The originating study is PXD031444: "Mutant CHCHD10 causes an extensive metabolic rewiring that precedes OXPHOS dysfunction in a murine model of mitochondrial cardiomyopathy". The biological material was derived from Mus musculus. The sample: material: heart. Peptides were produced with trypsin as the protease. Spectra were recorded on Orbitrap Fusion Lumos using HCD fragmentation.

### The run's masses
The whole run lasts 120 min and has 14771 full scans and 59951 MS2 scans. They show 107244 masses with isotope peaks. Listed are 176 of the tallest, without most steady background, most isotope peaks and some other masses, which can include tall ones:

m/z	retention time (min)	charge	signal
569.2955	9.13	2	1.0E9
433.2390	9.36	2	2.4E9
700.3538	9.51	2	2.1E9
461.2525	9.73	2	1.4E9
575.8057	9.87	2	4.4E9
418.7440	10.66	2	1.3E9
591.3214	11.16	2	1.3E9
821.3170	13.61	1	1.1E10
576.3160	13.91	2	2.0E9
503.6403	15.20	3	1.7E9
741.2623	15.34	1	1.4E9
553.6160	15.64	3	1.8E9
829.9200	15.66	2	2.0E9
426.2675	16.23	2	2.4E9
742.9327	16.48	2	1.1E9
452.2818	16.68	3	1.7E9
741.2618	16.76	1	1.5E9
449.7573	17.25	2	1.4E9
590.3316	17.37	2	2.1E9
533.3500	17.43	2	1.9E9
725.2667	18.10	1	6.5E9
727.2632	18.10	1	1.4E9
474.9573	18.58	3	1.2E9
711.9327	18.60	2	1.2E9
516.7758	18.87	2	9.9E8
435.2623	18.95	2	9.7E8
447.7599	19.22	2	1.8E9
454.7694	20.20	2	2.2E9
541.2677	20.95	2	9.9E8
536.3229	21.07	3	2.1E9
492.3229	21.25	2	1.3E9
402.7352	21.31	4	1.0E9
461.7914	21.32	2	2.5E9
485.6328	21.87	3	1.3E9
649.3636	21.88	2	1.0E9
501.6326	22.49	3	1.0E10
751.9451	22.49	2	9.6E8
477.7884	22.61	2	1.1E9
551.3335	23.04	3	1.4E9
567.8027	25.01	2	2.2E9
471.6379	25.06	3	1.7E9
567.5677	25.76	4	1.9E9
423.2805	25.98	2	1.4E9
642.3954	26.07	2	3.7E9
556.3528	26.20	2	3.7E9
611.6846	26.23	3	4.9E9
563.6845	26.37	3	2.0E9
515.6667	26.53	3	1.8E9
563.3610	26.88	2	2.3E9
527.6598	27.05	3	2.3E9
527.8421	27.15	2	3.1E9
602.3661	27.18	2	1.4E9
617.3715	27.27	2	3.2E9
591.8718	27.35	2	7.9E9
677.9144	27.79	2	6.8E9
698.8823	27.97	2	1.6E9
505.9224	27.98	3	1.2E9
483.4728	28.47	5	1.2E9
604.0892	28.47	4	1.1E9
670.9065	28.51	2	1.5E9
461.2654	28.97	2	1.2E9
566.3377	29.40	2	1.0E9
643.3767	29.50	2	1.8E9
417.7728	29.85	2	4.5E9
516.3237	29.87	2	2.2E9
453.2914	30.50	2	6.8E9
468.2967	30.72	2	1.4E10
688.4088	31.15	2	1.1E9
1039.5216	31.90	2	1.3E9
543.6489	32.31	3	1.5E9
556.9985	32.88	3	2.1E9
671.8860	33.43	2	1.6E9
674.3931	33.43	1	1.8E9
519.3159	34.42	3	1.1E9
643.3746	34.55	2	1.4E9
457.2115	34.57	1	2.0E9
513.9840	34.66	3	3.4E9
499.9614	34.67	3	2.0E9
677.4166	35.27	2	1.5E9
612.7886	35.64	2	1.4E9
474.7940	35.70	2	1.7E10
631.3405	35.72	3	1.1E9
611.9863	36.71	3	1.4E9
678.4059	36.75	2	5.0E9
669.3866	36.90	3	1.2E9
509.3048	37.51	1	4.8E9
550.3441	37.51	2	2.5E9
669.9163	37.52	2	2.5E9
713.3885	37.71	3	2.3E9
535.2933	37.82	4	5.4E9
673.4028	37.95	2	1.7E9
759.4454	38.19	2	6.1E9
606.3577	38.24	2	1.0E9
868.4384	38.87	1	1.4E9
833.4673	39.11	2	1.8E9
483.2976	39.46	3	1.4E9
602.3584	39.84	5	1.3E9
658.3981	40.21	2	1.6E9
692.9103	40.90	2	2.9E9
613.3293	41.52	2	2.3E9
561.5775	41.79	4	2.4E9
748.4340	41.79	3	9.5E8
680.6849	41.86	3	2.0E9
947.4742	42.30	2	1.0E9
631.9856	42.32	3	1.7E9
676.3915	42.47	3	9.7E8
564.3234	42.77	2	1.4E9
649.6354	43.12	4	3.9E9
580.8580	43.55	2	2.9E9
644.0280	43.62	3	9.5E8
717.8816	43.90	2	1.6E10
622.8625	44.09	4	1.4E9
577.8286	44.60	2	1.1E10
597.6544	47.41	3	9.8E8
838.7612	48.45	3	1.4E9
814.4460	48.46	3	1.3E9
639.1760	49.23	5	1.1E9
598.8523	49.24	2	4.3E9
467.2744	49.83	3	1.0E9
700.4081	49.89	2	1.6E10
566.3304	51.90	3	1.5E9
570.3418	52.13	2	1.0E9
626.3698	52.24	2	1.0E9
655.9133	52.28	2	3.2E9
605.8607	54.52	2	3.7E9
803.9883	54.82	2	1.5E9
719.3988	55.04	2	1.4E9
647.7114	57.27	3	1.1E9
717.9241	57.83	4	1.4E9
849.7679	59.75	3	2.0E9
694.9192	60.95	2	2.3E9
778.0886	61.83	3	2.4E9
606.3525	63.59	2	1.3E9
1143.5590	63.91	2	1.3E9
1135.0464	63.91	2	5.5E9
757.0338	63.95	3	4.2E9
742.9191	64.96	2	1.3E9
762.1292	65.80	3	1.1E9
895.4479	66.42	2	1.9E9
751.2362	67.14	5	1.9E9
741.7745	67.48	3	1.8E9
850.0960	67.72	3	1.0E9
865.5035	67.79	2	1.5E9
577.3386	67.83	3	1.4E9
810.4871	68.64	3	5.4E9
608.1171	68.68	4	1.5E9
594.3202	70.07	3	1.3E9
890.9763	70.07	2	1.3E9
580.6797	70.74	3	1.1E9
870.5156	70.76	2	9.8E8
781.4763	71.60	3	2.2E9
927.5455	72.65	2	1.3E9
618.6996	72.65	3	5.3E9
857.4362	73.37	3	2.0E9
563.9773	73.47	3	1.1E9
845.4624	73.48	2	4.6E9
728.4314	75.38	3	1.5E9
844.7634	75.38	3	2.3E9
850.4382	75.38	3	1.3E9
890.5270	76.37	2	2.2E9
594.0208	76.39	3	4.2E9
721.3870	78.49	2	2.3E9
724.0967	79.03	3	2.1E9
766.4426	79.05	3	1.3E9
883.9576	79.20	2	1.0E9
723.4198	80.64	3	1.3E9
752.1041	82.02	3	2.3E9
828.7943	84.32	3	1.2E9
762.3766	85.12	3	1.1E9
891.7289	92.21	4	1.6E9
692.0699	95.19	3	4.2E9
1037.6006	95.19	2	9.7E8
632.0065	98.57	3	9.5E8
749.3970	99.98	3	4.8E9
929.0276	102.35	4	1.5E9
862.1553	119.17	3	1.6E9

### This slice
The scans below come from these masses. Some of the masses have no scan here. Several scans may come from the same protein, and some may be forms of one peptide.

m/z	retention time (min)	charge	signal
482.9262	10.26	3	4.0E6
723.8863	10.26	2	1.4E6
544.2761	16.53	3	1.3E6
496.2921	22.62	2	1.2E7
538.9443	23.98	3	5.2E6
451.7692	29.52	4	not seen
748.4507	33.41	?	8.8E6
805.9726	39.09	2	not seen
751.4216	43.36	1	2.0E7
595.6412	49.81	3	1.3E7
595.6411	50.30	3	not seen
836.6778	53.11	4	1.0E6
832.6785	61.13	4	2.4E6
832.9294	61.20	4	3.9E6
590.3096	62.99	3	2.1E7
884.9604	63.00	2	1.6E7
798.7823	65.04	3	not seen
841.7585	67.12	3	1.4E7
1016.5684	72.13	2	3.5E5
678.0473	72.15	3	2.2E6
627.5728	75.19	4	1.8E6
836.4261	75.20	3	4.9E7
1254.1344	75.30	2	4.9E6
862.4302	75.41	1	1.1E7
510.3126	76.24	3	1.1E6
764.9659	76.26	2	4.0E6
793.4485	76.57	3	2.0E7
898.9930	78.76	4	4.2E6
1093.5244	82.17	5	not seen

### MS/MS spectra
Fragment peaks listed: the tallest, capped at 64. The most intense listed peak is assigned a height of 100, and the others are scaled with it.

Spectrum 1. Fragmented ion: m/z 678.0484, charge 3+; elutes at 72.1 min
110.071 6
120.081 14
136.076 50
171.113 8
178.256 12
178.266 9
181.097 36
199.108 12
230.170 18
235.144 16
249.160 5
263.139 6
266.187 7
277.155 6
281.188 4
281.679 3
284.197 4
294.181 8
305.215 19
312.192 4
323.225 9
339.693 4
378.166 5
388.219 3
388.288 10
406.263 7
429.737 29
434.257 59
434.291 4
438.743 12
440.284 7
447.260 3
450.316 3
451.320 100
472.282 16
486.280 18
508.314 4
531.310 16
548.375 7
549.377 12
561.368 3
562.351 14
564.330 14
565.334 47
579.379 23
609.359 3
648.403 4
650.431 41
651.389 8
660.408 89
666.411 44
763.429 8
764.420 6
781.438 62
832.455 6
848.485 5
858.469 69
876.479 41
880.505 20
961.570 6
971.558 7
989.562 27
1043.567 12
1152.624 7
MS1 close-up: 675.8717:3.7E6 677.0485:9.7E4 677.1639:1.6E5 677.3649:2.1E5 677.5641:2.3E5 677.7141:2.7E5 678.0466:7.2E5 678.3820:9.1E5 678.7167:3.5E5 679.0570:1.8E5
Fragment annotation:
* 451.320 = y1
* 858.469 = b5-H2O
* 781.438 = y4
* 434.257 = b1
* 136.076 = imm(Y)
* 666.411 = y3
* 876.479 = b5
* 181.097 = internal-PT-H2O
* 989.562 = b6
* 579.379 = y2
* 880.505 = y5
* 305.215 = intact tag
* 235.144 = internal-YV-CO
* 531.310 = b2
* 562.351 = y2-NH3
* 120.081 = imm(F)
* 1043.567 = y6
* 199.108 = internal-PT
* 294.181 = internal-PTI-H2O
* 171.113 = internal-PT-CO
* 763.429 = y4-H2O
* 971.558 = b6-H2O
* 1152.624 = b7
* 406.263 = a1
* 961.570 = a6
* 277.155 = internal-IY
* 263.139 = internal-YV
* 378.166 = internal-YVD
* 249.160 = internal-IY-CO
* 848.485 = a5
* 434.291 = y1-NH3
* 312.192 = internal-PTI
* 648.403 = y3-H2O
* 561.368 = y2-H2O
* 281.679 = y2-NH3++
Sequences that fit: {"(+304.21)-EPFPTIYVDSQK(+304.21)": "near certain, 99%"}
Source protein: Asparagine--tRNA ligase, cytoplasmic (Nars1, Q8BP47)

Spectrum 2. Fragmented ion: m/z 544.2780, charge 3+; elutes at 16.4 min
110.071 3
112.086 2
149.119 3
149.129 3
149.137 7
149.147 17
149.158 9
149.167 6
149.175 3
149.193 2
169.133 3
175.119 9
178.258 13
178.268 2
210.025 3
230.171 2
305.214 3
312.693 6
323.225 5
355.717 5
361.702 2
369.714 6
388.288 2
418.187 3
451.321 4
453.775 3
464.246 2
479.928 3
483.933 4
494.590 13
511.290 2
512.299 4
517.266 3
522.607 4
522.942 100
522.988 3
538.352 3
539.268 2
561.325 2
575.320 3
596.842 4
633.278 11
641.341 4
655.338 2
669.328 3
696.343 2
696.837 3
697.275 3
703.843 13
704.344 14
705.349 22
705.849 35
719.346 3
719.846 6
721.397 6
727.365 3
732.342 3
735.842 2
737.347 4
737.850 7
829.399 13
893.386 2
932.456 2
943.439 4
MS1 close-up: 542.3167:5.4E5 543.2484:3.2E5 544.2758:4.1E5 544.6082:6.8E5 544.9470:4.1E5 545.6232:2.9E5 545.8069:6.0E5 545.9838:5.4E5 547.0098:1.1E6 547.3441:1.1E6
Fragment annotation:
* 522.942 = parent-CH4SO+++
* 829.399 = y7-CH4SO
* 633.278 = y5-CH4SO
* 175.119 = y1
* 369.714 = b3++
* 312.693 = b2++
* 719.846 = b9-H2O++
* 721.397 = b3-NH3
* 943.439 = y8-CH4SO
* 305.214 = intact tag
* 697.275 = y5
* 575.320 = b7++
* 732.342 = y6-CH4SO
* 418.187 = y3-CH4SO
* 112.086 = imm(R-NH3)
* 655.338 = b8++
* 511.290 = b6++
Sequences that fit: {"(+304.21)-YRNPVSQC(+57.02)M(+15.99)R": "very likely, 90%"}
Source protein: TAR DNA-binding protein 43 (Tardbp, Q921F2)

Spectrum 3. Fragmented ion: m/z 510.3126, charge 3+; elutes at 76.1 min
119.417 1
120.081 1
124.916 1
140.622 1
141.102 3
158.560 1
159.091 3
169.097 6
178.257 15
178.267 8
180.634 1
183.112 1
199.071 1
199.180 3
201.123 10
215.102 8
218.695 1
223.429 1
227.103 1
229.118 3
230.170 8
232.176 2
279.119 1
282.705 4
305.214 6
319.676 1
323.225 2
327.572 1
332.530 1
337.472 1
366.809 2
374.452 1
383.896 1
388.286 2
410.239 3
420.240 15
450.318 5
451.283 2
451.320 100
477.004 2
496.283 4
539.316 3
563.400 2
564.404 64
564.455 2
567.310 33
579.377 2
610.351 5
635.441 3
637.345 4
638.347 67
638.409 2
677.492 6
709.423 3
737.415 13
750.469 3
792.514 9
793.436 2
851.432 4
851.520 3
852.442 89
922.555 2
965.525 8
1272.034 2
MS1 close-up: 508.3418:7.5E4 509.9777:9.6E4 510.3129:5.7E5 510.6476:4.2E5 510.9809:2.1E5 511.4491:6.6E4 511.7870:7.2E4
Fragment annotation:
* 451.320 = y1
* 852.442 = b5
* 638.347 = b3
* 564.404 = y2
* 567.310 = b2
* 420.240 = b1
* 737.415 = b4
* 201.123 = internal-DI-CO
* 792.514 = y4
* 215.102 = internal-VD
* 965.525 = b6
* 677.492 = y3
* 305.214 = intact tag
* 610.351 = a3
* 282.705 = y2++
* 229.118 = internal-DI
* 709.423 = a4
* 539.316 = a2
* 120.081 = imm(F)
Sequences that fit: {"(+304.21)-DFAVDIIK(+304.21)": "near certain, 99%"}
Source protein: Inorganic pyrophosphatase (Ppa1, Q9D819)

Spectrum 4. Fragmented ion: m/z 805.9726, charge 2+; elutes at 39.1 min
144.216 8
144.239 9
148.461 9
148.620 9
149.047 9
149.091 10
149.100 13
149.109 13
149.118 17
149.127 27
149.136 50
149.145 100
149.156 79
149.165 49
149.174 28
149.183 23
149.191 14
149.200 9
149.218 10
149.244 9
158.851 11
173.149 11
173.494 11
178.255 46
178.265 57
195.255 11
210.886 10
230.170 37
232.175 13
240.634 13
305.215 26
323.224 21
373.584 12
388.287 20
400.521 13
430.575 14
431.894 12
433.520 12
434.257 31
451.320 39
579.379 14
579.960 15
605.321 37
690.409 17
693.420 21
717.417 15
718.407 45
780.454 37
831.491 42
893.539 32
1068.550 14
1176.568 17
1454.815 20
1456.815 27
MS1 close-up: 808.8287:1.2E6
Fragment annotation:
* 718.407 = b4
* 831.491 = b5
* 451.320 = y1
* 605.321 = b3
* 780.454 = y4
* 893.539 = y5
* 434.257 = b1
* 305.215 = intact tag
* 693.420 = y3
* 690.409 = a4
* 579.379 = y2
Sequences that fit: {"(+304.21)-EGNILSNQK(+304.21)": "near certain, 99%"}
Source protein: DNA fragmentation factor subunit alpha (Dffa, O54786)

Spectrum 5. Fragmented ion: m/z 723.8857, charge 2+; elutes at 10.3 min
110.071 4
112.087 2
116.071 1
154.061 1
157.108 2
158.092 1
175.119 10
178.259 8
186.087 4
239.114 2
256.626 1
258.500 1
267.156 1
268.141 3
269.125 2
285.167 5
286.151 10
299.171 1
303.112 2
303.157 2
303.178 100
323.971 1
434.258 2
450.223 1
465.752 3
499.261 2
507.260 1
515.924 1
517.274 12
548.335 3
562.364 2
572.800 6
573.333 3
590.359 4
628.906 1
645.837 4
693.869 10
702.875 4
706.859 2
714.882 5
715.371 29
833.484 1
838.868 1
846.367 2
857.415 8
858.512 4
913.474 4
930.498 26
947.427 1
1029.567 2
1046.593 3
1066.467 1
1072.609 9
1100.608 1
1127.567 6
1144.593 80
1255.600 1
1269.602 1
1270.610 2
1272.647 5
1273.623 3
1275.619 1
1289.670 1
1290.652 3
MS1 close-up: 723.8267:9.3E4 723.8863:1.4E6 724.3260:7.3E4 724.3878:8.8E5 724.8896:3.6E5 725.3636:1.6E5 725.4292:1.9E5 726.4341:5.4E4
Fragment annotation:
* 303.178 = y2
* 1144.593 = b7
* 715.371 = parent-NH3++
* 930.498 = b5
* 517.274 = y4
* 175.119 = y1
* 286.151 = y2-NH3
* 857.415 = y7
* 1127.567 = b7-NH3
* 572.800 = b7++
* 714.882 = parent-H2O++
* 285.167 = y2-H2O
* 1272.647 = b8
* 913.474 = b5-NH3
* 590.359 = b2
* 465.752 = b5++
* 573.333 = b2-NH3
* 112.087 = imm(R-NH3)
* 157.108 = y1-H2O
* 499.261 = y4-H2O
* 562.364 = a2
* 1029.567 = b6
* 434.258 = b1
* 507.260 = y8++
* 158.092 = y1-NH3
Sequences that fit: {"(+304.21)-ERPQDVDQR": "near certain, 98%"}
Source protein: RAC-alpha serine/threonine-protein kinase (Akt1, P31750)

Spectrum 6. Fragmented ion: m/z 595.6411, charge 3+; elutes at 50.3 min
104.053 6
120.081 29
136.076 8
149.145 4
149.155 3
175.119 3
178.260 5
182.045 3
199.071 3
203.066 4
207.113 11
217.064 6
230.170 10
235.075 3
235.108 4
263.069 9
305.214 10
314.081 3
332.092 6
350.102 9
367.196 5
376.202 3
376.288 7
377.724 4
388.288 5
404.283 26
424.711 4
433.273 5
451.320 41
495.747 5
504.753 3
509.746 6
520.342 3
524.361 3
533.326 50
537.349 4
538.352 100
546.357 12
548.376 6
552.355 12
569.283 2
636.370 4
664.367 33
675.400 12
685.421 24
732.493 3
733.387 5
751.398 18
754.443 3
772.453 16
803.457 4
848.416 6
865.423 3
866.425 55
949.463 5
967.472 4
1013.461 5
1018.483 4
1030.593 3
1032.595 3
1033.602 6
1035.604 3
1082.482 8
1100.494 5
Fragment annotation:
* 538.352 = y2
* 866.425 = b5
* 533.326 = b2
* 451.320 = y1
* 664.367 = b3
* 120.081 = imm(F)
* 404.283 = b1
* 685.421 = y3
* 751.398 = b4
* 772.453 = y4
* 207.113 = internal-SF-CO
* 305.214 = intact tag
* 263.069 = internal-DM(+15.99)
* 350.102 = internal-SDM(+15.99)
* 1082.482 = b7-H2O
* 376.288 = a1
* 104.053 = imm(M)
* 217.064 = internal-M(+15.99)S-H2O
* 848.416 = b5-H2O
* 332.092 = internal-SDM(+15.99)-H2O
* 733.387 = b4-H2O
* 1100.494 = b7
* 1013.461 = b6
* 949.463 = b6-CH4SO
* 377.724 = y4-H2O++
* 636.370 = a3
* 203.066 = internal-SD
* 235.108 = internal-SF
* 235.075 = internal-M(+15.99)S
* 520.342 = y2-H2O
* 754.443 = y4-H2O
Sequences that fit: {"(+304.21)-VEMSDM(+15.99)SFSK(+304.21)": "near certain, 99%"}
Source protein: Beta-2-microglobulin (B2m, P01887)

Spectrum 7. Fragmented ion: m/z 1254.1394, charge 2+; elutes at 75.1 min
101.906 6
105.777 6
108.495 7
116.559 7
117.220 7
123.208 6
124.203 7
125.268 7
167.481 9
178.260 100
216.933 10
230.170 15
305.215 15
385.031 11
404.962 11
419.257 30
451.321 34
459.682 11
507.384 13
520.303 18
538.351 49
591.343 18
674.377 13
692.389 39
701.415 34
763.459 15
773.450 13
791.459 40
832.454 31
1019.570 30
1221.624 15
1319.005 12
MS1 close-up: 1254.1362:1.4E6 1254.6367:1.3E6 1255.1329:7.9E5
Fragment annotation:
* 538.351 = y2
* 791.459 = b5
* 692.389 = b4
* 451.321 = y1
* 701.415 = y3
* 832.454 = y4
* 1019.570 = b7
* 419.257 = b1
* 591.343 = b3
* 520.303 = b2
* 1221.624 = b9
* 305.215 = intact tag
* 763.459 = a5
* 773.450 = b5-H2O
* 674.377 = b4-H2O
Sequences that fit: {"(+304.21)-NTATVLDSDGSYFMYSK(+304.21)": "near certain, 99%"}
Source protein: Ig-like domain-containing protein (Q9D8L4)

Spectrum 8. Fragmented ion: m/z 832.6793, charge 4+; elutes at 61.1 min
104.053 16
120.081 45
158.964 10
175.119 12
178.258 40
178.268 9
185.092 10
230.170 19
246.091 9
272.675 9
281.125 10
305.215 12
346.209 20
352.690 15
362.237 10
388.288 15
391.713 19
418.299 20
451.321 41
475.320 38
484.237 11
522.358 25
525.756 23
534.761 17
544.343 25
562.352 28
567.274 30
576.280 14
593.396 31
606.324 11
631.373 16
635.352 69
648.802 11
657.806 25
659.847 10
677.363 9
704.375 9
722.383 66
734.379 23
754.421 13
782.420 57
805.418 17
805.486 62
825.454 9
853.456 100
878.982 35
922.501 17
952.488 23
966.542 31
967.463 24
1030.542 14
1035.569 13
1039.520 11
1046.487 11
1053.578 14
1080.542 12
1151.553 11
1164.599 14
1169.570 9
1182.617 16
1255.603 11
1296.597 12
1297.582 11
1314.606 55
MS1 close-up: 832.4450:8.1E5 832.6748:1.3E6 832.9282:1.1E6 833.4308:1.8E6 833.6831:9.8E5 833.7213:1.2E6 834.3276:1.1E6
Fragment annotation:
* 722.383 = b4
* 805.486 = y5
* 120.081 = imm(F)
* 451.321 = y1
* 475.320 = b2
* 878.982 = y10++
* 593.396 = y3
* 562.352 = b3
* 544.343 = b3-H2O
* 522.358 = y2
* 967.463 = b6
* 952.488 = internal-PFK(+304.21)C(+57.02)D
* 805.418 = internal-K(+304.21)C(+57.02)DP
* 922.501 = y11++
* 104.053 = imm(M)
* 1030.542 = y13++
* 1080.542 = y7
* 305.215 = intact tag
* 1151.553 = b8-H2O
* 362.237 = b1
* 1169.570 = b8
* 704.375 = b4-H2O
Sequences that fit: {"(+304.21)-GISC(+57.02)MNTTVSESPFK(+304.21)C(+57.02)DPDAAK(+304.21)": "near certain, 99%"}
Source protein: Inorganic pyrophosphatase (Ppa1, Q9D819)

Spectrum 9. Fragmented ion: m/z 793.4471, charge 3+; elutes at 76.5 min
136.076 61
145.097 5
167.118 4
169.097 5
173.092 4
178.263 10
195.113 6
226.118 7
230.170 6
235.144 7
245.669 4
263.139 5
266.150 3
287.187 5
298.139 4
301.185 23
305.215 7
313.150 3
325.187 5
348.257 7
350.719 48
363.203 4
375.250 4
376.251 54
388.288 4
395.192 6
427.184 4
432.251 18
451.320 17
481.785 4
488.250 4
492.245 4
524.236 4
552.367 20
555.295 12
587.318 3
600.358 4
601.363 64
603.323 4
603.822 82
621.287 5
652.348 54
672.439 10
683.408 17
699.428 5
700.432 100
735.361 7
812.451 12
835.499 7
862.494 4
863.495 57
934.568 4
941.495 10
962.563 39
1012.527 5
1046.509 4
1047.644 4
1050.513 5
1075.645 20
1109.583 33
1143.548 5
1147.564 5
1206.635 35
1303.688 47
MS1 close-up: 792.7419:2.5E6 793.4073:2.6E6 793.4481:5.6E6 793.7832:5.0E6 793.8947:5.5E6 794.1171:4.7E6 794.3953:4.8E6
Fragment annotation:
* 700.432 = b4
* 603.822 = y8++
* 601.363 = b3
* 136.076 = imm(Y)
* 863.495 = b5
* 376.251 = b1
* 652.348 = y9++
* 1303.688 = y9
* 962.563 = b6
* 1206.635 = y8
* 1109.583 = y7
* 1075.645 = b7
* 552.367 = y2
* 451.320 = y1
* 683.408 = y3
* 555.295 = y7++
* 812.451 = y4
* 941.495 = y5
* 672.439 = a4
* 226.118 = internal-PQ
* 305.215 = intact tag
* 235.144 = internal-VY-CO
* 348.257 = a1
* 835.499 = a5
* 395.192 = internal-PPAE
* 195.113 = internal-PP
* 325.187 = internal-PQV
* 263.139 = internal-VY
* 169.097 = internal-PA
* 621.287 = internal-PPPAEE
* 1012.527 = y6
* 167.118 = internal-PP-CO
* 492.245 = internal-PPPAE
* 934.568 = a6
* 363.203 = internal-PPPA
* 524.236 = internal-PPAEE
* 488.250 = internal-PQVY
* 427.184 = internal-PAEE
* 298.139 = internal-PAE
* 587.318 = internal-PQVYV
* 266.150 = internal-PPA
Sequences that fit: {"(+304.21)-APQVYVLPPPAEEMTK(+304.21)": "near certain, 99%"}
Source protein: Ig-like domain-containing protein (Q9D8L4)

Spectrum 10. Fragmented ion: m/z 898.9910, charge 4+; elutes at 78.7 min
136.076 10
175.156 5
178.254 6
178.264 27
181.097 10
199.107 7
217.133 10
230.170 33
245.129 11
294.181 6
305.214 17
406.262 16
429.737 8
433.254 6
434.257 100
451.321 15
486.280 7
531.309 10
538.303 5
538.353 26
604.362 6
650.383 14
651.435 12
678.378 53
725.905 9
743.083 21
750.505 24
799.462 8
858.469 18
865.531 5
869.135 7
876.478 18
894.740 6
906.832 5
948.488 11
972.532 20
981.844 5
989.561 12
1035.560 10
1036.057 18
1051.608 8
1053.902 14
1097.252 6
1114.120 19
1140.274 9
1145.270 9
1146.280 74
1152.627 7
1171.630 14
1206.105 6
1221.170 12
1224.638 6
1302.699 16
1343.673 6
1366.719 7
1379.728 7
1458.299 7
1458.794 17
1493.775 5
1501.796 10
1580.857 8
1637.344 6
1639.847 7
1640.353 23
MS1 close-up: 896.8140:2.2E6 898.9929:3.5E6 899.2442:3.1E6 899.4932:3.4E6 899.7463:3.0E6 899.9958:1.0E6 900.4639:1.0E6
Relative to scan 1, the neutral mass is about 1560.81 Da heavier. The peaks in common include that scan's b1, b2, b5, b6, b7 and y1.
Fragment annotation:
* 434.257 = b1
* 678.378 = b3
* 538.353 = y2
* 750.505 = y4
* 743.083 = y13+++
* 972.532 = y19+++
* 1114.120 = y13++
* 876.478 = b5
* 858.469 = b5-H2O
* 305.214 = intact tag
* 1458.794 = y19++ isotope
* 406.262 = a1
* 1302.699 = y16++
* 451.321 = y1
* 650.383 = a3
* 1171.630 = y14++
* 1053.902 = y21+++
* 1221.170 = y15++
* 989.561 = b6
* 651.435 = y3
* 948.488 = b18+++
* 245.129 = internal-PF
* 217.133 = internal-PF-CO
* 136.076 = imm(Y)
* 531.309 = b2
* 181.097 = internal-PT-H2O
* 725.905 = y9++
* 1051.608 = y6
* 1366.719 = b9
* 1458.299 = y19++
* 199.107 = internal-PT
* 1152.627 = b7
* 604.362 = y7++
* 894.740 = parent-NH3++++
* 865.531 = y5
Sequences that fit: {"(+304.21)-EPFPTIYVDSQK(+304.21)ENERWDVISK(+304.21)": "near certain, 99%"}
Source protein: Asparagine--tRNA ligase, cytoplasmic (Nars1, Q8BP47)

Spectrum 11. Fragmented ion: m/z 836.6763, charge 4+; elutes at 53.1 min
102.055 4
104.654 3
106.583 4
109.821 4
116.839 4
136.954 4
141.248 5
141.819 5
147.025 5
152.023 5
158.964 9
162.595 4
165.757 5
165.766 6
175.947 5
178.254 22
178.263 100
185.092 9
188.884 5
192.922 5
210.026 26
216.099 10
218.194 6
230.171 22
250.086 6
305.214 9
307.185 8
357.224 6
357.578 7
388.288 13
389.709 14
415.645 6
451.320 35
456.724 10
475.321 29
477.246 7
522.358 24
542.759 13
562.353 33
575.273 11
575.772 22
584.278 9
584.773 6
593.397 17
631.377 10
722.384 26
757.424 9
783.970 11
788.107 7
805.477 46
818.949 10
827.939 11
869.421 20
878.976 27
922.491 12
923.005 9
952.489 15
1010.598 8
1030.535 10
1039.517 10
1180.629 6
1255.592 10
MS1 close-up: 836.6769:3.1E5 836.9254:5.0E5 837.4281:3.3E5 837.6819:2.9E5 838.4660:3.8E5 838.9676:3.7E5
Relative to scan 8, this peptide measures about 15.99 Da heavier. The peaks in common include scan 8's b4, y1, y2, y3, y5, y10++, y11++ and y13++.
Fragment annotation:
* 805.477 = y5
* 451.320 = y1
* 562.353 = b3
* 475.321 = b2
* 878.976 = y10++
* 722.384 = b4
* 522.358 = y2
* 869.421 = b5
* 593.397 = y3
* 952.489 = internal-PFK(+304.21)C(+57.02)D
* 922.491 = y11++
* 1030.535 = y13++
* 305.214 = intact tag
* 102.055 = imm(E)
Sequences that fit: {"(+304.21)-GISC(+57.02)M(+15.99)NTTVSESPFK(+304.21)C(+57.02)DPDAAK(+304.21)": "near certain, 99%"}
Source protein: Inorganic pyrophosphatase (Ppa1, Q9D819)

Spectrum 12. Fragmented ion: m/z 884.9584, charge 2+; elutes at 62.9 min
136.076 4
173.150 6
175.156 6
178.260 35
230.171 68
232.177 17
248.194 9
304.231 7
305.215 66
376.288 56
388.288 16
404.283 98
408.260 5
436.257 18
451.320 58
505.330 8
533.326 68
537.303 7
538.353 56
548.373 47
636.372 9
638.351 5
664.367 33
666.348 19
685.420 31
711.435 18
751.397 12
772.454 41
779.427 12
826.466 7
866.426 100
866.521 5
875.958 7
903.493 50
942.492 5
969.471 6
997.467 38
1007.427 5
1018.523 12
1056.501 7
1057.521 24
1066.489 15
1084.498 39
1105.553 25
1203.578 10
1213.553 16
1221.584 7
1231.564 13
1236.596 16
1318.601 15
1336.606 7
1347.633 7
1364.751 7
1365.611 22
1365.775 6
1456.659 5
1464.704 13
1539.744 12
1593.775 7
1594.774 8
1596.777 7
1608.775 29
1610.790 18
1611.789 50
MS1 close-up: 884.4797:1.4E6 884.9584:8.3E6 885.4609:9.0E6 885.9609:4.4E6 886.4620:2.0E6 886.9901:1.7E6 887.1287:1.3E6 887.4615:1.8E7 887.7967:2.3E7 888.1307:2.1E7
Relative to scan 6, this peptide measures about 16.00 Da lighter. Shared peaks include scan 6's b2, b3, b4, b5, y1, y2, y3 and y4. Moved by the same mass: scan 6's b6 to 997.467, b7 to 1084.498.
Fragment annotation:
* 866.426 = b5
* 404.283 = b1
* 533.326 = b2
* 305.215 = intact tag
* 451.320 = y1
* 538.353 = y2
* 376.288 = a1
* 903.493 = y5
* 772.454 = y4
* 1084.498 = b7
* 997.467 = b6
* 664.367 = b3
* 685.420 = y3
* 1105.553 = y7
* 1213.553 = b8-H2O
* 1236.596 = y8
* 1066.489 = b7-H2O
* 1318.601 = b9
* 1231.564 = b8
* 1018.523 = y6
* 751.397 = b4
* 1203.578 = a8
* 636.372 = a3
* 505.330 = a2
* 875.958 = parent-H2O++
* 1056.501 = a7
* 1347.633 = y9-H2O
* 969.471 = a6
Sequences that fit: {"(+304.21)-VEMSDMSFSK(+304.21)": "near certain, 99%"}
Source protein: Beta-2-microglobulin (B2m, P01887)
Likely also present: (+304.21)-MTELYDYPK(+304.21), charge 2, m/z 884.48; its peaks: b2 537.303, y2 548.373, b3 666.348, y3 711.435, b4 779.427, y4 826.466, b5 942.492, b6 1057.521

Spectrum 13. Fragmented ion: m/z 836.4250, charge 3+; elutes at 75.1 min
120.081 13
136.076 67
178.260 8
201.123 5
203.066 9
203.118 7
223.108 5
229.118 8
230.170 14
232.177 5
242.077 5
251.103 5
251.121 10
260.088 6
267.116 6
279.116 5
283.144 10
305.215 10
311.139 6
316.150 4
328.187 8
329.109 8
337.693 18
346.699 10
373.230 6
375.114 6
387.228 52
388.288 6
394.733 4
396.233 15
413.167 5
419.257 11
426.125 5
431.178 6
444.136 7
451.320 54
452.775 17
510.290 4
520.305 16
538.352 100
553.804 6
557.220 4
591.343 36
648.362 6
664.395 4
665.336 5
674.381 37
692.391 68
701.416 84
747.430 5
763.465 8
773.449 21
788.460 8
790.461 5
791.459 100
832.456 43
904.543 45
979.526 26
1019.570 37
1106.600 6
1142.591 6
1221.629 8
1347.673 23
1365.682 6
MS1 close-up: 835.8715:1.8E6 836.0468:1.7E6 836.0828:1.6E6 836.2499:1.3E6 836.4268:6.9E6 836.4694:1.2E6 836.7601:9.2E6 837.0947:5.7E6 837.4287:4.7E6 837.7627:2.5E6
The same neutral mass as scan 7, in a different charge state and at about the same time. The peaks in common include scan 7's b4, b5, b7, b9, y1, y2, y3 and y4.
Fragment annotation:
* 538.352 = y2
* 791.459 = b5
* 701.416 = y3
* 692.391 = b4
* 136.076 = imm(Y)
* 451.320 = y1
* 904.543 = b6
* 832.456 = y4
* 1019.570 = b7
* 674.381 = b4-H2O
* 591.343 = b3
* 979.526 = y5
* 1347.673 = b11-H2O
* 773.449 = b5-H2O
* 520.305 = b2
* 120.081 = imm(F)
* 419.257 = b1
* 305.215 = intact tag
* 251.121 = internal-FM-CO
* 283.144 = internal-YF-CO
* 203.066 = internal-DS
* 229.118 = internal-LD
* 763.465 = a5
* 1221.629 = b9
* 328.187 = internal-VLD
* 260.088 = internal-SDG
* 431.178 = internal-LDSD
* 1142.591 = y6
* 1106.600 = b8
* 1365.682 = b11
* 311.139 = internal-YF
* 375.114 = internal-DSDG
* 223.108 = internal-SY-CO
* 251.103 = internal-SY
* 279.116 = internal-FM
* 242.077 = internal-SDG-H2O
* 201.123 = internal-TV
* 316.150 = internal-LDS
* 664.395 = a4
Sequences that fit: {"(+304.21)-NTATVLDSDGSYFMYSK(+304.21)": "near certain, 99%"}
Source protein: Ig-like domain-containing protein (Q9D8L4)

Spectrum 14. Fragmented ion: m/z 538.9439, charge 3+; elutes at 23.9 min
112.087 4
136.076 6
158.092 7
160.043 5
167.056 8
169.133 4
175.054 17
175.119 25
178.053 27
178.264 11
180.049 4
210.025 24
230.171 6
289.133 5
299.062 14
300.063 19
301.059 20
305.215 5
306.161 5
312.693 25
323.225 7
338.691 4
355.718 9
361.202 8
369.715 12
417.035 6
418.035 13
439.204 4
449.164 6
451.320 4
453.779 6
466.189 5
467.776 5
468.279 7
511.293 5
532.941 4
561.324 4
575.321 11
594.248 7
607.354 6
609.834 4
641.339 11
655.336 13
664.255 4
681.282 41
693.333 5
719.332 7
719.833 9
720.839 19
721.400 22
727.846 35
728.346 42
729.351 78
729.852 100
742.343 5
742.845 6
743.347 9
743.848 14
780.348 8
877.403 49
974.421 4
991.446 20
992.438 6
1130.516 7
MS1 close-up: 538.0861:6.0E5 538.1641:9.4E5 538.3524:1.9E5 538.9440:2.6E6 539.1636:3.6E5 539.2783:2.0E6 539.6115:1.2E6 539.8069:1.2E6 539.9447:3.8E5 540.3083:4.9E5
Against scan 2, the neutral mass is about 16.00 Da lighter. Shared peaks include that scan's b2++, b3++, b6++, b7++, b8++ and y1. Shifted by that mass: that scan's y5 to 681.282.
Fragment annotation:
* 877.403 = y7
* 681.282 = y5
* 175.119 = y1
* 312.693 = b2++
* 721.400 = b3-NH3
* 991.446 = y8
* 655.336 = b8++
* 369.715 = b3++
* 575.321 = b7++
* 780.348 = y6
* 361.202 = b3-NH3++
* 158.092 = y1-NH3
* 1130.516 = y9-NH3
* 594.248 = y4
* 468.279 = b1
* 449.164 = y3-NH3
* 136.076 = imm(Y)
* 607.354 = b2-NH3
* 467.776 = b5++
* 305.215 = intact tag
* 289.133 = y2-NH3
* 466.189 = y3
* 511.293 = b6++
* 306.161 = y2
* 664.255 = y5-NH3
* 112.087 = imm(R-NH3)
* 532.941 = parent-H2O+++
* 974.421 = y8-NH3
* 439.204 = y7++
Sequences that fit: {"(+304.21)-YRNPVSQC(+57.02)MR": "near certain, 99%"}
Source protein: TAR DNA-binding protein 43 (Tardbp, Q921F2)

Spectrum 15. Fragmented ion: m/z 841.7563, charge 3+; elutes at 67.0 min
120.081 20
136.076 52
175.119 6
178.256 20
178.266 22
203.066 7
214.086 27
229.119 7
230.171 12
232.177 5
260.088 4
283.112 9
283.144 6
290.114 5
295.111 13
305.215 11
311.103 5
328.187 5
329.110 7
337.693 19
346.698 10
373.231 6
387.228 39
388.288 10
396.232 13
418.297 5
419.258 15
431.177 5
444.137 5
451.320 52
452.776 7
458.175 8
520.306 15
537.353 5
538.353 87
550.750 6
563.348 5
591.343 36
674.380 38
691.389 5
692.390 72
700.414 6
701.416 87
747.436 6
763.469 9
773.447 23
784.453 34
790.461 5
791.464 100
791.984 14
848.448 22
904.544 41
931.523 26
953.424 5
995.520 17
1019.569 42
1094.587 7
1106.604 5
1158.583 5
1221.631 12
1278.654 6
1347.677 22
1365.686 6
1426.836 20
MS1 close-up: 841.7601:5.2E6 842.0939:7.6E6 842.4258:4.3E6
Compared with scan 7, this peptide measures about 15.98 Da heavier. Shared peaks include scan 7's b3, b4, b5, b7, b9, y1, y2 and y3. Shifted by that mass: scan 7's y4 to 848.448.
Fragment annotation:
* 791.464 = b5
* 538.353 = y2
* 701.416 = y3
* 692.390 = b4
* 451.320 = y1
* 136.076 = imm(Y)
* 1019.569 = b7
* 904.544 = b6
* 674.380 = b4-H2O
* 591.343 = b3
* 784.453 = y4-CH4SO
* 931.523 = y5-CH4SO
* 773.447 = b5-H2O
* 848.448 = y4
* 1347.677 = b11-H2O
* 120.081 = imm(F)
* 995.520 = y5
* 520.306 = b2
* 419.258 = b1
* 295.111 = internal-FM(+15.99)
* 1221.631 = b9
* 305.215 = intact tag
* 763.469 = a5
* 458.175 = internal-YFM(+15.99)
* 229.119 = internal-LD
* 1094.587 = y6-CH4SO
* 203.066 = internal-DS
* 1365.686 = b11
* 1278.654 = b10
* 1106.604 = b8
* 431.177 = internal-LDSD
* 563.348 = a3
* 328.187 = internal-VLD
* 1158.583 = y6
* 260.088 = internal-SDG
Sequences that fit: {"(+304.21)-NTATVLDSDGSYFM(+15.99)YSK(+304.21)": "near certain, 99%"}
Source protein: Ig-like domain-containing protein (Q9D8L4)

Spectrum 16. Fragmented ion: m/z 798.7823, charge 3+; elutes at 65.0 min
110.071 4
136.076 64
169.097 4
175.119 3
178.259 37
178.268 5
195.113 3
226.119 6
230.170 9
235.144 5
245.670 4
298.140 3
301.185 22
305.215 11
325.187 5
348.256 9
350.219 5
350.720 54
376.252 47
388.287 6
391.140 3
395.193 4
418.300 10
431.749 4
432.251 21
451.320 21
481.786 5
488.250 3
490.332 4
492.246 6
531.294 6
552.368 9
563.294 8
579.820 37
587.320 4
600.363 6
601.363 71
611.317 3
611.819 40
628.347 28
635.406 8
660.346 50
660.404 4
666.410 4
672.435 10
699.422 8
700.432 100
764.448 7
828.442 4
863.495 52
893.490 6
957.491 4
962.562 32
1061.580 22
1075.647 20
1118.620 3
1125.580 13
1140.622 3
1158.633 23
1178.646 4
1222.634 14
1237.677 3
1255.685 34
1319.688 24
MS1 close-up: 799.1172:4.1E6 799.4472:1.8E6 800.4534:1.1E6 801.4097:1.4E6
Relative to scan 9, the neutral mass is about 16.01 Da heavier. Recurring here: scan 9's b1, b3, b4, b5, b6, b7, y1 and y2. Shifted by that mass, divided by the ion's charge: scan 9's y4 to 828.442, y5 to 957.491, y7 to 1125.580, y7++ to 563.294, y8 to 1222.634.
Fragment annotation:
* 700.432 = b4
* 601.363 = b3
* 136.076 = imm(Y)
* 863.495 = b5
* 660.346 = y9++
* 376.252 = b1
* 611.819 = y8++
* 579.820 = y8-CH4SO++
* 1255.685 = y9-CH4SO
* 962.562 = b6
* 628.347 = y9-CH4SO++
* 1319.688 = y9
* 1158.633 = y8-CH4SO
* 1061.580 = y7-CH4SO
* 451.320 = y1
* 1075.647 = b7
* 1222.634 = y8
* 1125.580 = y7
* 305.215 = intact tag
* 672.435 = a4
* 552.368 = y2
* 348.256 = a1
* 635.406 = y3-CH4SO
* 563.294 = y7++
* 764.448 = y4-CH4SO
* 226.119 = internal-PQ
* 492.246 = internal-PPPAE
* 893.490 = y5-CH4SO
* 531.294 = y7-CH4SO++
* 325.187 = internal-PQV
* 957.491 = y5
* 587.320 = internal-PQVYV
* 828.442 = y4
* 395.193 = internal-PPAE
* 169.097 = internal-PA
* 195.113 = internal-PP
* 488.250 = internal-PQVY
* 298.140 = internal-PAE
Sequences that fit: {"(+304.21)-APQVYVLPPPAEEM(+15.99)TK(+304.21)": "near certain, 99%"}
Source protein: Ig-like domain-containing protein (Q9D8L4)

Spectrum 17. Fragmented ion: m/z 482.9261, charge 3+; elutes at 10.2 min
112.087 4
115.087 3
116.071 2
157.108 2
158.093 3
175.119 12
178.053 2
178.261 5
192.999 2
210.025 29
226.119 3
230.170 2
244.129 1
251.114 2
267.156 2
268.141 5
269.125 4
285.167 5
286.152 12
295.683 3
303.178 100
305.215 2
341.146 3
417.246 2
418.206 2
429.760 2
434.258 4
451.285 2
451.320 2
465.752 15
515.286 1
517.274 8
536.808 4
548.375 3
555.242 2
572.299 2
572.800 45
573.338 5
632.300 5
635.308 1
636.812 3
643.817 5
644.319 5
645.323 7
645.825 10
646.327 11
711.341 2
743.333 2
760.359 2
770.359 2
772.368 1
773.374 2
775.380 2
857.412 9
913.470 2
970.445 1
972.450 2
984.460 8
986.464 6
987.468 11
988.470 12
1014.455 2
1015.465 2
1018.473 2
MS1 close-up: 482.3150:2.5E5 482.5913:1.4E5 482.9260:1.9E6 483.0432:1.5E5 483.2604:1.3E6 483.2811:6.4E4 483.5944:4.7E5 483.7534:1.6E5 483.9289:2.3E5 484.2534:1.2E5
The same neutral mass as scan 5, in a different charge state and at about the same time. The peaks in common include scan 5's b1, b5++, b7++, y1, y2, y4 and y7.
Fragment annotation:
* 303.178 = y2
* 572.800 = b7++
* 465.752 = b5++
* 175.119 = y1
* 286.152 = y2-NH3
* 857.412 = y7
* 517.274 = y4
* 285.167 = y2-H2O
* 573.338 = b2-NH3
* 632.300 = y5
* 434.258 = b1
* 112.087 = imm(R-NH3)
* 295.683 = b2++
* 226.119 = internal-PQ
* 158.093 = y1-NH3
* 341.146 = internal-PQD
* 305.215 = intact tag
* 555.242 = internal-PQDVD
* 743.333 = y6-NH3
* 157.108 = y1-H2O
* 760.359 = y6
* 418.206 = y3
* 913.470 = b5-NH3
* 515.286 = b6++
Sequences that fit: {"(+304.21)-ERPQDVDQR": "near certain, 99%"}
Source protein: RAC-alpha serine/threonine-protein kinase (Akt1, P31750)

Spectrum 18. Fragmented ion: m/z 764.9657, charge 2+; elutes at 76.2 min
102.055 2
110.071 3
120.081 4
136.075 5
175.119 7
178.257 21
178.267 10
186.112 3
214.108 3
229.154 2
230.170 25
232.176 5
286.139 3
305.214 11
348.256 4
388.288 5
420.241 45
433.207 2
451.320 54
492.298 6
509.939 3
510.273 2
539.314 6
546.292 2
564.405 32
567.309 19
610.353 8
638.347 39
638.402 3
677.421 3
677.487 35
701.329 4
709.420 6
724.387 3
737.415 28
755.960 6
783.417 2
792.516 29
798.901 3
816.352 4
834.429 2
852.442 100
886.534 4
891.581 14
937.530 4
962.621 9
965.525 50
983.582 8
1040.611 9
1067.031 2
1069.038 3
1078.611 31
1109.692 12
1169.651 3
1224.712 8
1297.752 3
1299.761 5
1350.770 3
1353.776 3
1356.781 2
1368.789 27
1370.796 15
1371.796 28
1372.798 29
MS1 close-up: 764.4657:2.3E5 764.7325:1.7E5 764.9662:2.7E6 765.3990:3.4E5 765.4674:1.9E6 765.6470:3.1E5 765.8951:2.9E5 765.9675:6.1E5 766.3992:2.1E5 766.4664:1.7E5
Same neutral mass as scan 3, in a different charge state and at about the same time. Shared peaks include scan 3's b3, b4, b5, b6, y1, y2, y3 and y4.
Fragment annotation:
* 852.442 = b5
* 451.320 = y1
* 965.525 = b6
* 420.241 = b1
* 638.347 = b3
* 677.487 = y3
* 564.405 = y2
* 1078.611 = b7
* 792.516 = y4
* 737.415 = b4
* 567.309 = b2
* 891.581 = y5
* 1109.692 = y7
* 305.214 = intact tag
* 962.621 = y6
* 610.353 = a3
* 539.314 = a2
* 709.420 = a4
* 755.960 = parent-H2O++
* 937.530 = a6
* 120.081 = imm(F)
* 286.139 = internal-AVD
* 834.429 = b5-H2O
* 433.207 = internal-FAVD
Sequences that fit: {"(+304.21)-DFAVDIIK(+304.21)": "near certain, 99%"}
Source protein: Inorganic pyrophosphatase (Ppa1, Q9D819)

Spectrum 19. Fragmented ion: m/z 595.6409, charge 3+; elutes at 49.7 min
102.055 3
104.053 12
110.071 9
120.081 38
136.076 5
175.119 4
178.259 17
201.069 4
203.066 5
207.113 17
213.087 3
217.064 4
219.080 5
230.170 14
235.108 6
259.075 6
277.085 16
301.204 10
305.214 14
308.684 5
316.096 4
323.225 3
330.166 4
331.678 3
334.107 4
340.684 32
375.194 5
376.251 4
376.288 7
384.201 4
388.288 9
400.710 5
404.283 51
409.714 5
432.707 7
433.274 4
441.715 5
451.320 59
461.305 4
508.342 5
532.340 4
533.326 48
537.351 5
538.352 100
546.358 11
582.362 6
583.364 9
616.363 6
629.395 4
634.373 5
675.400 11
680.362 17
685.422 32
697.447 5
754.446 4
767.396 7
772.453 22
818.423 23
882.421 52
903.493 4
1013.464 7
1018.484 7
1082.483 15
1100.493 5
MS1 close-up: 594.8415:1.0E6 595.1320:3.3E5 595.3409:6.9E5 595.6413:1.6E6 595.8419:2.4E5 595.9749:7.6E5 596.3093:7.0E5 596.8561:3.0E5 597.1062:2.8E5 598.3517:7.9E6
The same precursor as scan 6. A modification may sit on another residue here, which would move the fragments between the two sites. The peaks in common include that scan's b1, b2, b6, b7, y1, y2, y3 and y4.
Fragment annotation:
* 538.352 = y2
* 451.320 = y1
* 882.421 = b5
* 404.283 = b1
* 533.326 = b2
* 120.081 = imm(F)
* 685.422 = y3
* 818.423 = b5-CH4SO
* 772.453 = y4
* 207.113 = internal-SF-CO
* 680.362 = b3
* 277.085 = internal-EM(+15.99)
* 1082.483 = b7-H2O
* 305.214 = intact tag
* 104.053 = imm(M)
* 767.396 = b4
* 376.288 = a1
* 1013.464 = b6
* 616.363 = b3-CH4SO
* 259.075 = internal-EM(+15.99)-H2O
* 235.108 = internal-SF
* 203.066 = internal-SD
* 1100.493 = b7
* 219.080 = internal-MS
* 903.493 = y5
* 201.069 = internal-MS-H2O
* 754.446 = y4-H2O
* 316.096 = internal-SDM-H2O
* 334.107 = internal-SDM
* 102.055 = imm(E)
Sequences that fit: {"(+304.21)-VEM(+15.99)SDMSFSK(+304.21)": "near certain, 99%"}
Source protein: Beta-2-microglobulin (B2m, P01887)

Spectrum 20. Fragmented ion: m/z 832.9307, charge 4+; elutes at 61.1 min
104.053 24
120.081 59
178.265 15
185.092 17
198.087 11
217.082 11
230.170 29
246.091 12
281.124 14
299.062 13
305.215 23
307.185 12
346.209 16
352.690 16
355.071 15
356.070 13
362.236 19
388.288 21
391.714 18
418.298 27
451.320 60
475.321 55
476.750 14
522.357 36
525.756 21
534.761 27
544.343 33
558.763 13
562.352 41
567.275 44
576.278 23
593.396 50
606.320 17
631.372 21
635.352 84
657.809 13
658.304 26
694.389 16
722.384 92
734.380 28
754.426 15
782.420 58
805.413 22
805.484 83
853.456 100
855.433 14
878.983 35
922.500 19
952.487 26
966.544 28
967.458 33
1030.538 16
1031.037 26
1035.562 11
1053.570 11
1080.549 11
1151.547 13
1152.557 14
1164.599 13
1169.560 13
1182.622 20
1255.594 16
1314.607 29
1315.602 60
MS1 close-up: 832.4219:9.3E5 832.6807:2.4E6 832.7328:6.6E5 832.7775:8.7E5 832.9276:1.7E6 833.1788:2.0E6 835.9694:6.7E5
Fragment annotation:
* 722.384 = b4
* 451.320 = y1
* 120.081 = imm(F)
* 475.321 = b2
* 593.396 = y3
* 562.352 = b3
* 522.357 = y2
* 878.983 = y10++
* 544.343 = b3-H2O
* 952.487 = internal-PFK(+304.21)C(+57.02)D
* 1031.037 = y13++ isotope
* 104.053 = imm(M)
* 305.215 = intact tag
* 922.500 = y11++
* 362.236 = b1
* 1030.538 = y13++
* 694.389 = a4
* 855.433 = internal-FK(+304.21)C(+57.02)D
* 1152.557 = b8-H2O isotope
* 1151.547 = b8-H2O
* 1169.560 = b8
Sequences that fit: {"(+304.21)-GISC(+57.02)MNTTVSESPFK(+304.21)C(+57.02)DPDAAK(+304.21) with an M+1 precursor": "near certain, 99%"}
Source protein: Inorganic pyrophosphatase (Ppa1, Q9D819)

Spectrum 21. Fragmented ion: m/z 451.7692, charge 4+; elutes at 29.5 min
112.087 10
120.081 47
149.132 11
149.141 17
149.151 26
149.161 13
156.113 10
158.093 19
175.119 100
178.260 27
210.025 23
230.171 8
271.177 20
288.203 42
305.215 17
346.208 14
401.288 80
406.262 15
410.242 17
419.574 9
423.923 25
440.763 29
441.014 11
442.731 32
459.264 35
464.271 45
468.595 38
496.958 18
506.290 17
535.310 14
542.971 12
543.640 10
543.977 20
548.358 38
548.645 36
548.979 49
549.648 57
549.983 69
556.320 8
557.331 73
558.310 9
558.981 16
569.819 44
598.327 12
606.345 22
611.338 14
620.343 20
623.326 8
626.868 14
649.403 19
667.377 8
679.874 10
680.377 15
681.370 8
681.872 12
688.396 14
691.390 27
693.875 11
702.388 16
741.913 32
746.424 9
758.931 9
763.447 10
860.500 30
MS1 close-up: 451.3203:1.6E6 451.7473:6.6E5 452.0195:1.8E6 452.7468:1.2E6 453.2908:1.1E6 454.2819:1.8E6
Fragment annotation:
* 175.119 = y1
* 401.288 = y3
* 557.331 = y9++
* 120.081 = imm(F)
* 464.271 = b5-NH3++
* 569.819 = b7-NH3++
* 288.203 = y2
* 468.595 = b9+++
* 548.358 = y4
* 860.500 = y7
* 691.390 = y11-NH3++
* 423.923 = y10+++
* 620.343 = b8-NH3++
* 271.177 = y2-NH3
* 158.093 = y1-NH3
* 649.403 = y5
* 506.290 = b10+++
* 305.215 = intact tag
* 702.388 = b9++
* 406.262 = b1
* 626.868 = y10-NH3++
* 346.208 = b3++
* 535.310 = b2
* 693.875 = b9-NH3++
* 112.087 = imm(R-NH3)
* 763.447 = y6
* 746.424 = y6-NH3
* 419.574 = b8+++
* 758.931 = b10++
Sequences that fit: {"(+304.21)-TERPRPNTFIIR": "near certain, 99%"}
Source protein: RAC-alpha serine/threonine-protein kinase (Akt1, P31750)

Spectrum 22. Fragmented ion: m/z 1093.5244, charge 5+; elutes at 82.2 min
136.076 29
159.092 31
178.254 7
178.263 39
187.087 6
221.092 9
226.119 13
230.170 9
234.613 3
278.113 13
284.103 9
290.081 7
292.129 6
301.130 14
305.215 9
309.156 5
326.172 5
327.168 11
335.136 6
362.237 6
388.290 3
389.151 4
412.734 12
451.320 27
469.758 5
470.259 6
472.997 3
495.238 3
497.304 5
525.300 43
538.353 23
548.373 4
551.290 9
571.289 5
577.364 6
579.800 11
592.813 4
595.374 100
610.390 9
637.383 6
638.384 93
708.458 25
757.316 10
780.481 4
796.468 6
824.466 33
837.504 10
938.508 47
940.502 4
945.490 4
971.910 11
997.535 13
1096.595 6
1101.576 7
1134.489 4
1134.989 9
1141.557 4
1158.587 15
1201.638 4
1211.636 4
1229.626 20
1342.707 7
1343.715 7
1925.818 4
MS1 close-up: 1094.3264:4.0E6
Fragment annotation:
* 595.374 = y3
* 638.384 = b3
* 938.508 = b5
* 525.300 = b2
* 824.466 = b4
* 159.092 = imm(W)
* 136.076 = imm(Y)
* 451.320 = y1
* 708.458 = y4
* 538.353 = y2
* 1229.626 = b8
* 1158.587 = b7
* 301.130 = internal-WN
* 278.113 = internal-NY
* 997.535 = y6
* 226.119 = internal-PQ
* 327.168 = internal-PQT
* 837.504 = y5
* 757.316 = internal-PQTWED
* 610.390 = a3
* 305.215 = intact tag
* 221.092 = internal-YG
* 1343.715 = b9 isotope
* 1101.576 = b6
* 290.081 = internal-C(+57.02)E
* 1342.707 = b9
* 292.129 = internal-YGA
* 335.136 = internal-NYG
* 1096.595 = y7
* 796.468 = a4
* 577.364 = y3-H2O
* 362.237 = b1
* 497.304 = a2
* 326.172 = internal-DPI
* 309.156 = internal-PQT-H2O
* 1201.638 = a8
* 389.151 = internal-VC(+57.02)E
* 1211.636 = y8
* 1141.557 = b7-NH3
Sequences that fit: {"(+304.21)-GYIWNYGAIPQTWEDPGHSDK(+304.21)HTGC(+57.02)C(+57.02)GDNDPIDVC(+57.02)EIGSK(+304.21) with an M+2 precursor": "likely, 80%", "(+304.21)-GYIWNYGAIPQTWEDPGHSDK(+304.21)HTGC(+57.02)C(+57.02)GDN(+0.98)DPIDVC(+57.02)EIGSK(+304.21) with an M+1 precursor": "long shot, 5%"}
Source protein: Inorganic pyrophosphatase (Ppa1, Q9D819)

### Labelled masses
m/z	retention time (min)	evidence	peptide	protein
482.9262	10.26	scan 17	(+304.21)-ERPQDVDQR	Akt1
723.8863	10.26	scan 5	(+304.21)-ERPQDVDQR	Akt1
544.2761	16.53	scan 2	(+304.21)-YRNPVSQC(+57.02)M(+15.99)R	Tardbp
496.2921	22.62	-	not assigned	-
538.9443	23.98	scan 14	(+304.21)-YRNPVSQC(+57.02)MR	Tardbp
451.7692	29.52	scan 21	(+304.21)-TERPRPNTFIIR	Akt1
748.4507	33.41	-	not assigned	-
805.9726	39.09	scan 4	(+304.21)-EGNILSNQK(+304.21)	Dffa
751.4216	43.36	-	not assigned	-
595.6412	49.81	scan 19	(+304.21)-VEM(+15.99)SDMSFSK(+304.21)	B2m
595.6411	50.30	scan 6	(+304.21)-VEMSDM(+15.99)SFSK(+304.21)	B2m
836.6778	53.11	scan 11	(+304.21)-GISC(+57.02)M(+15.99)NTTVSESPFK(+304.21)C(+57.02)DPDAAK(+304.21)	Ppa1
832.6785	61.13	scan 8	(+304.21)-GISC(+57.02)MNTTVSESPFK(+304.21)C(+57.02)DPDAAK(+304.21)	Ppa1
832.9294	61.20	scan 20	(+304.21)-GISC(+57.02)MNTTVSESPFK(+304.21)C(+57.02)DPDAAK(+304.21) with an M+1 precursor	Ppa1
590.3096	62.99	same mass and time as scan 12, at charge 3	(+304.21)-VEMSDMSFSK(+304.21)	B2m
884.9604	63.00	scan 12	(+304.21)-VEMSDMSFSK(+304.21)	B2m
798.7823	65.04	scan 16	(+304.21)-APQVYVLPPPAEEM(+15.99)TK(+304.21)	Ig-like domain-containing protein (Q9D8L4)
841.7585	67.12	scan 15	(+304.21)-NTATVLDSDGSYFM(+15.99)YSK(+304.21)	Ig-like domain-containing protein (Q9D8L4)
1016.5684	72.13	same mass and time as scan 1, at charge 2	(+304.21)-EPFPTIYVDSQK(+304.21)	Nars1
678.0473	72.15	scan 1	(+304.21)-EPFPTIYVDSQK(+304.21)	Nars1
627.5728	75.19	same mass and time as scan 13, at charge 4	(+304.21)-NTATVLDSDGSYFMYSK(+304.21)	Ig-like domain-containing protein (Q9D8L4)
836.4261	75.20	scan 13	(+304.21)-NTATVLDSDGSYFMYSK(+304.21)	Ig-like domain-containing protein (Q9D8L4)
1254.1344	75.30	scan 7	(+304.21)-NTATVLDSDGSYFMYSK(+304.21)	Ig-like domain-containing protein (Q9D8L4)
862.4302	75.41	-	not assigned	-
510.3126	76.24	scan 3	(+304.21)-DFAVDIIK(+304.21)	Ppa1
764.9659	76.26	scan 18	(+304.21)-DFAVDIIK(+304.21)	Ppa1
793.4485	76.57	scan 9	(+304.21)-APQVYVLPPPAEEMTK(+304.21)	Ig-like domain-containing protein (Q9D8L4)
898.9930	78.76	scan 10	(+304.21)-EPFPTIYVDSQK(+304.21)ENERWDVISK(+304.21)	Nars1
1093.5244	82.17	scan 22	(+304.21)-GYIWNYGAIPQTWEDPGHSDK(+304.21)HTGC(+57.02)C(+57.02)GDNDPIDVC(+57.02)EIGSK(+304.21) with an M+2 precursor (uncertain)	Ppa1

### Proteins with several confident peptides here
- Scans 1 and 10: 2 peptides of Asparagine--tRNA ligase, cytoplasmic (Nars1, Q8BP47). These scans cover residues 50-71 of its 559 residues.
- Scans 3, 8, 11, 18, 20 and 22: 3 peptides of Inorganic pyrophosphatase (Ppa1, Q9D819). These scans cover residues 89-128, 214-221 and 239-260 of its 289 residues.
- Scans 5, 17 and 21: 2 peptides of RAC-alpha serine/threonine-protein kinase (Akt1, P31750). These scans cover residues 40-48 and 65-76 of its 480 residues.
- Scans 7, 9, 13, 15 and 16: 2 peptides of Ig-like domain-containing protein (Q9D8L4). These scans cover residues 371-386 and 419-435 of its 473 residues.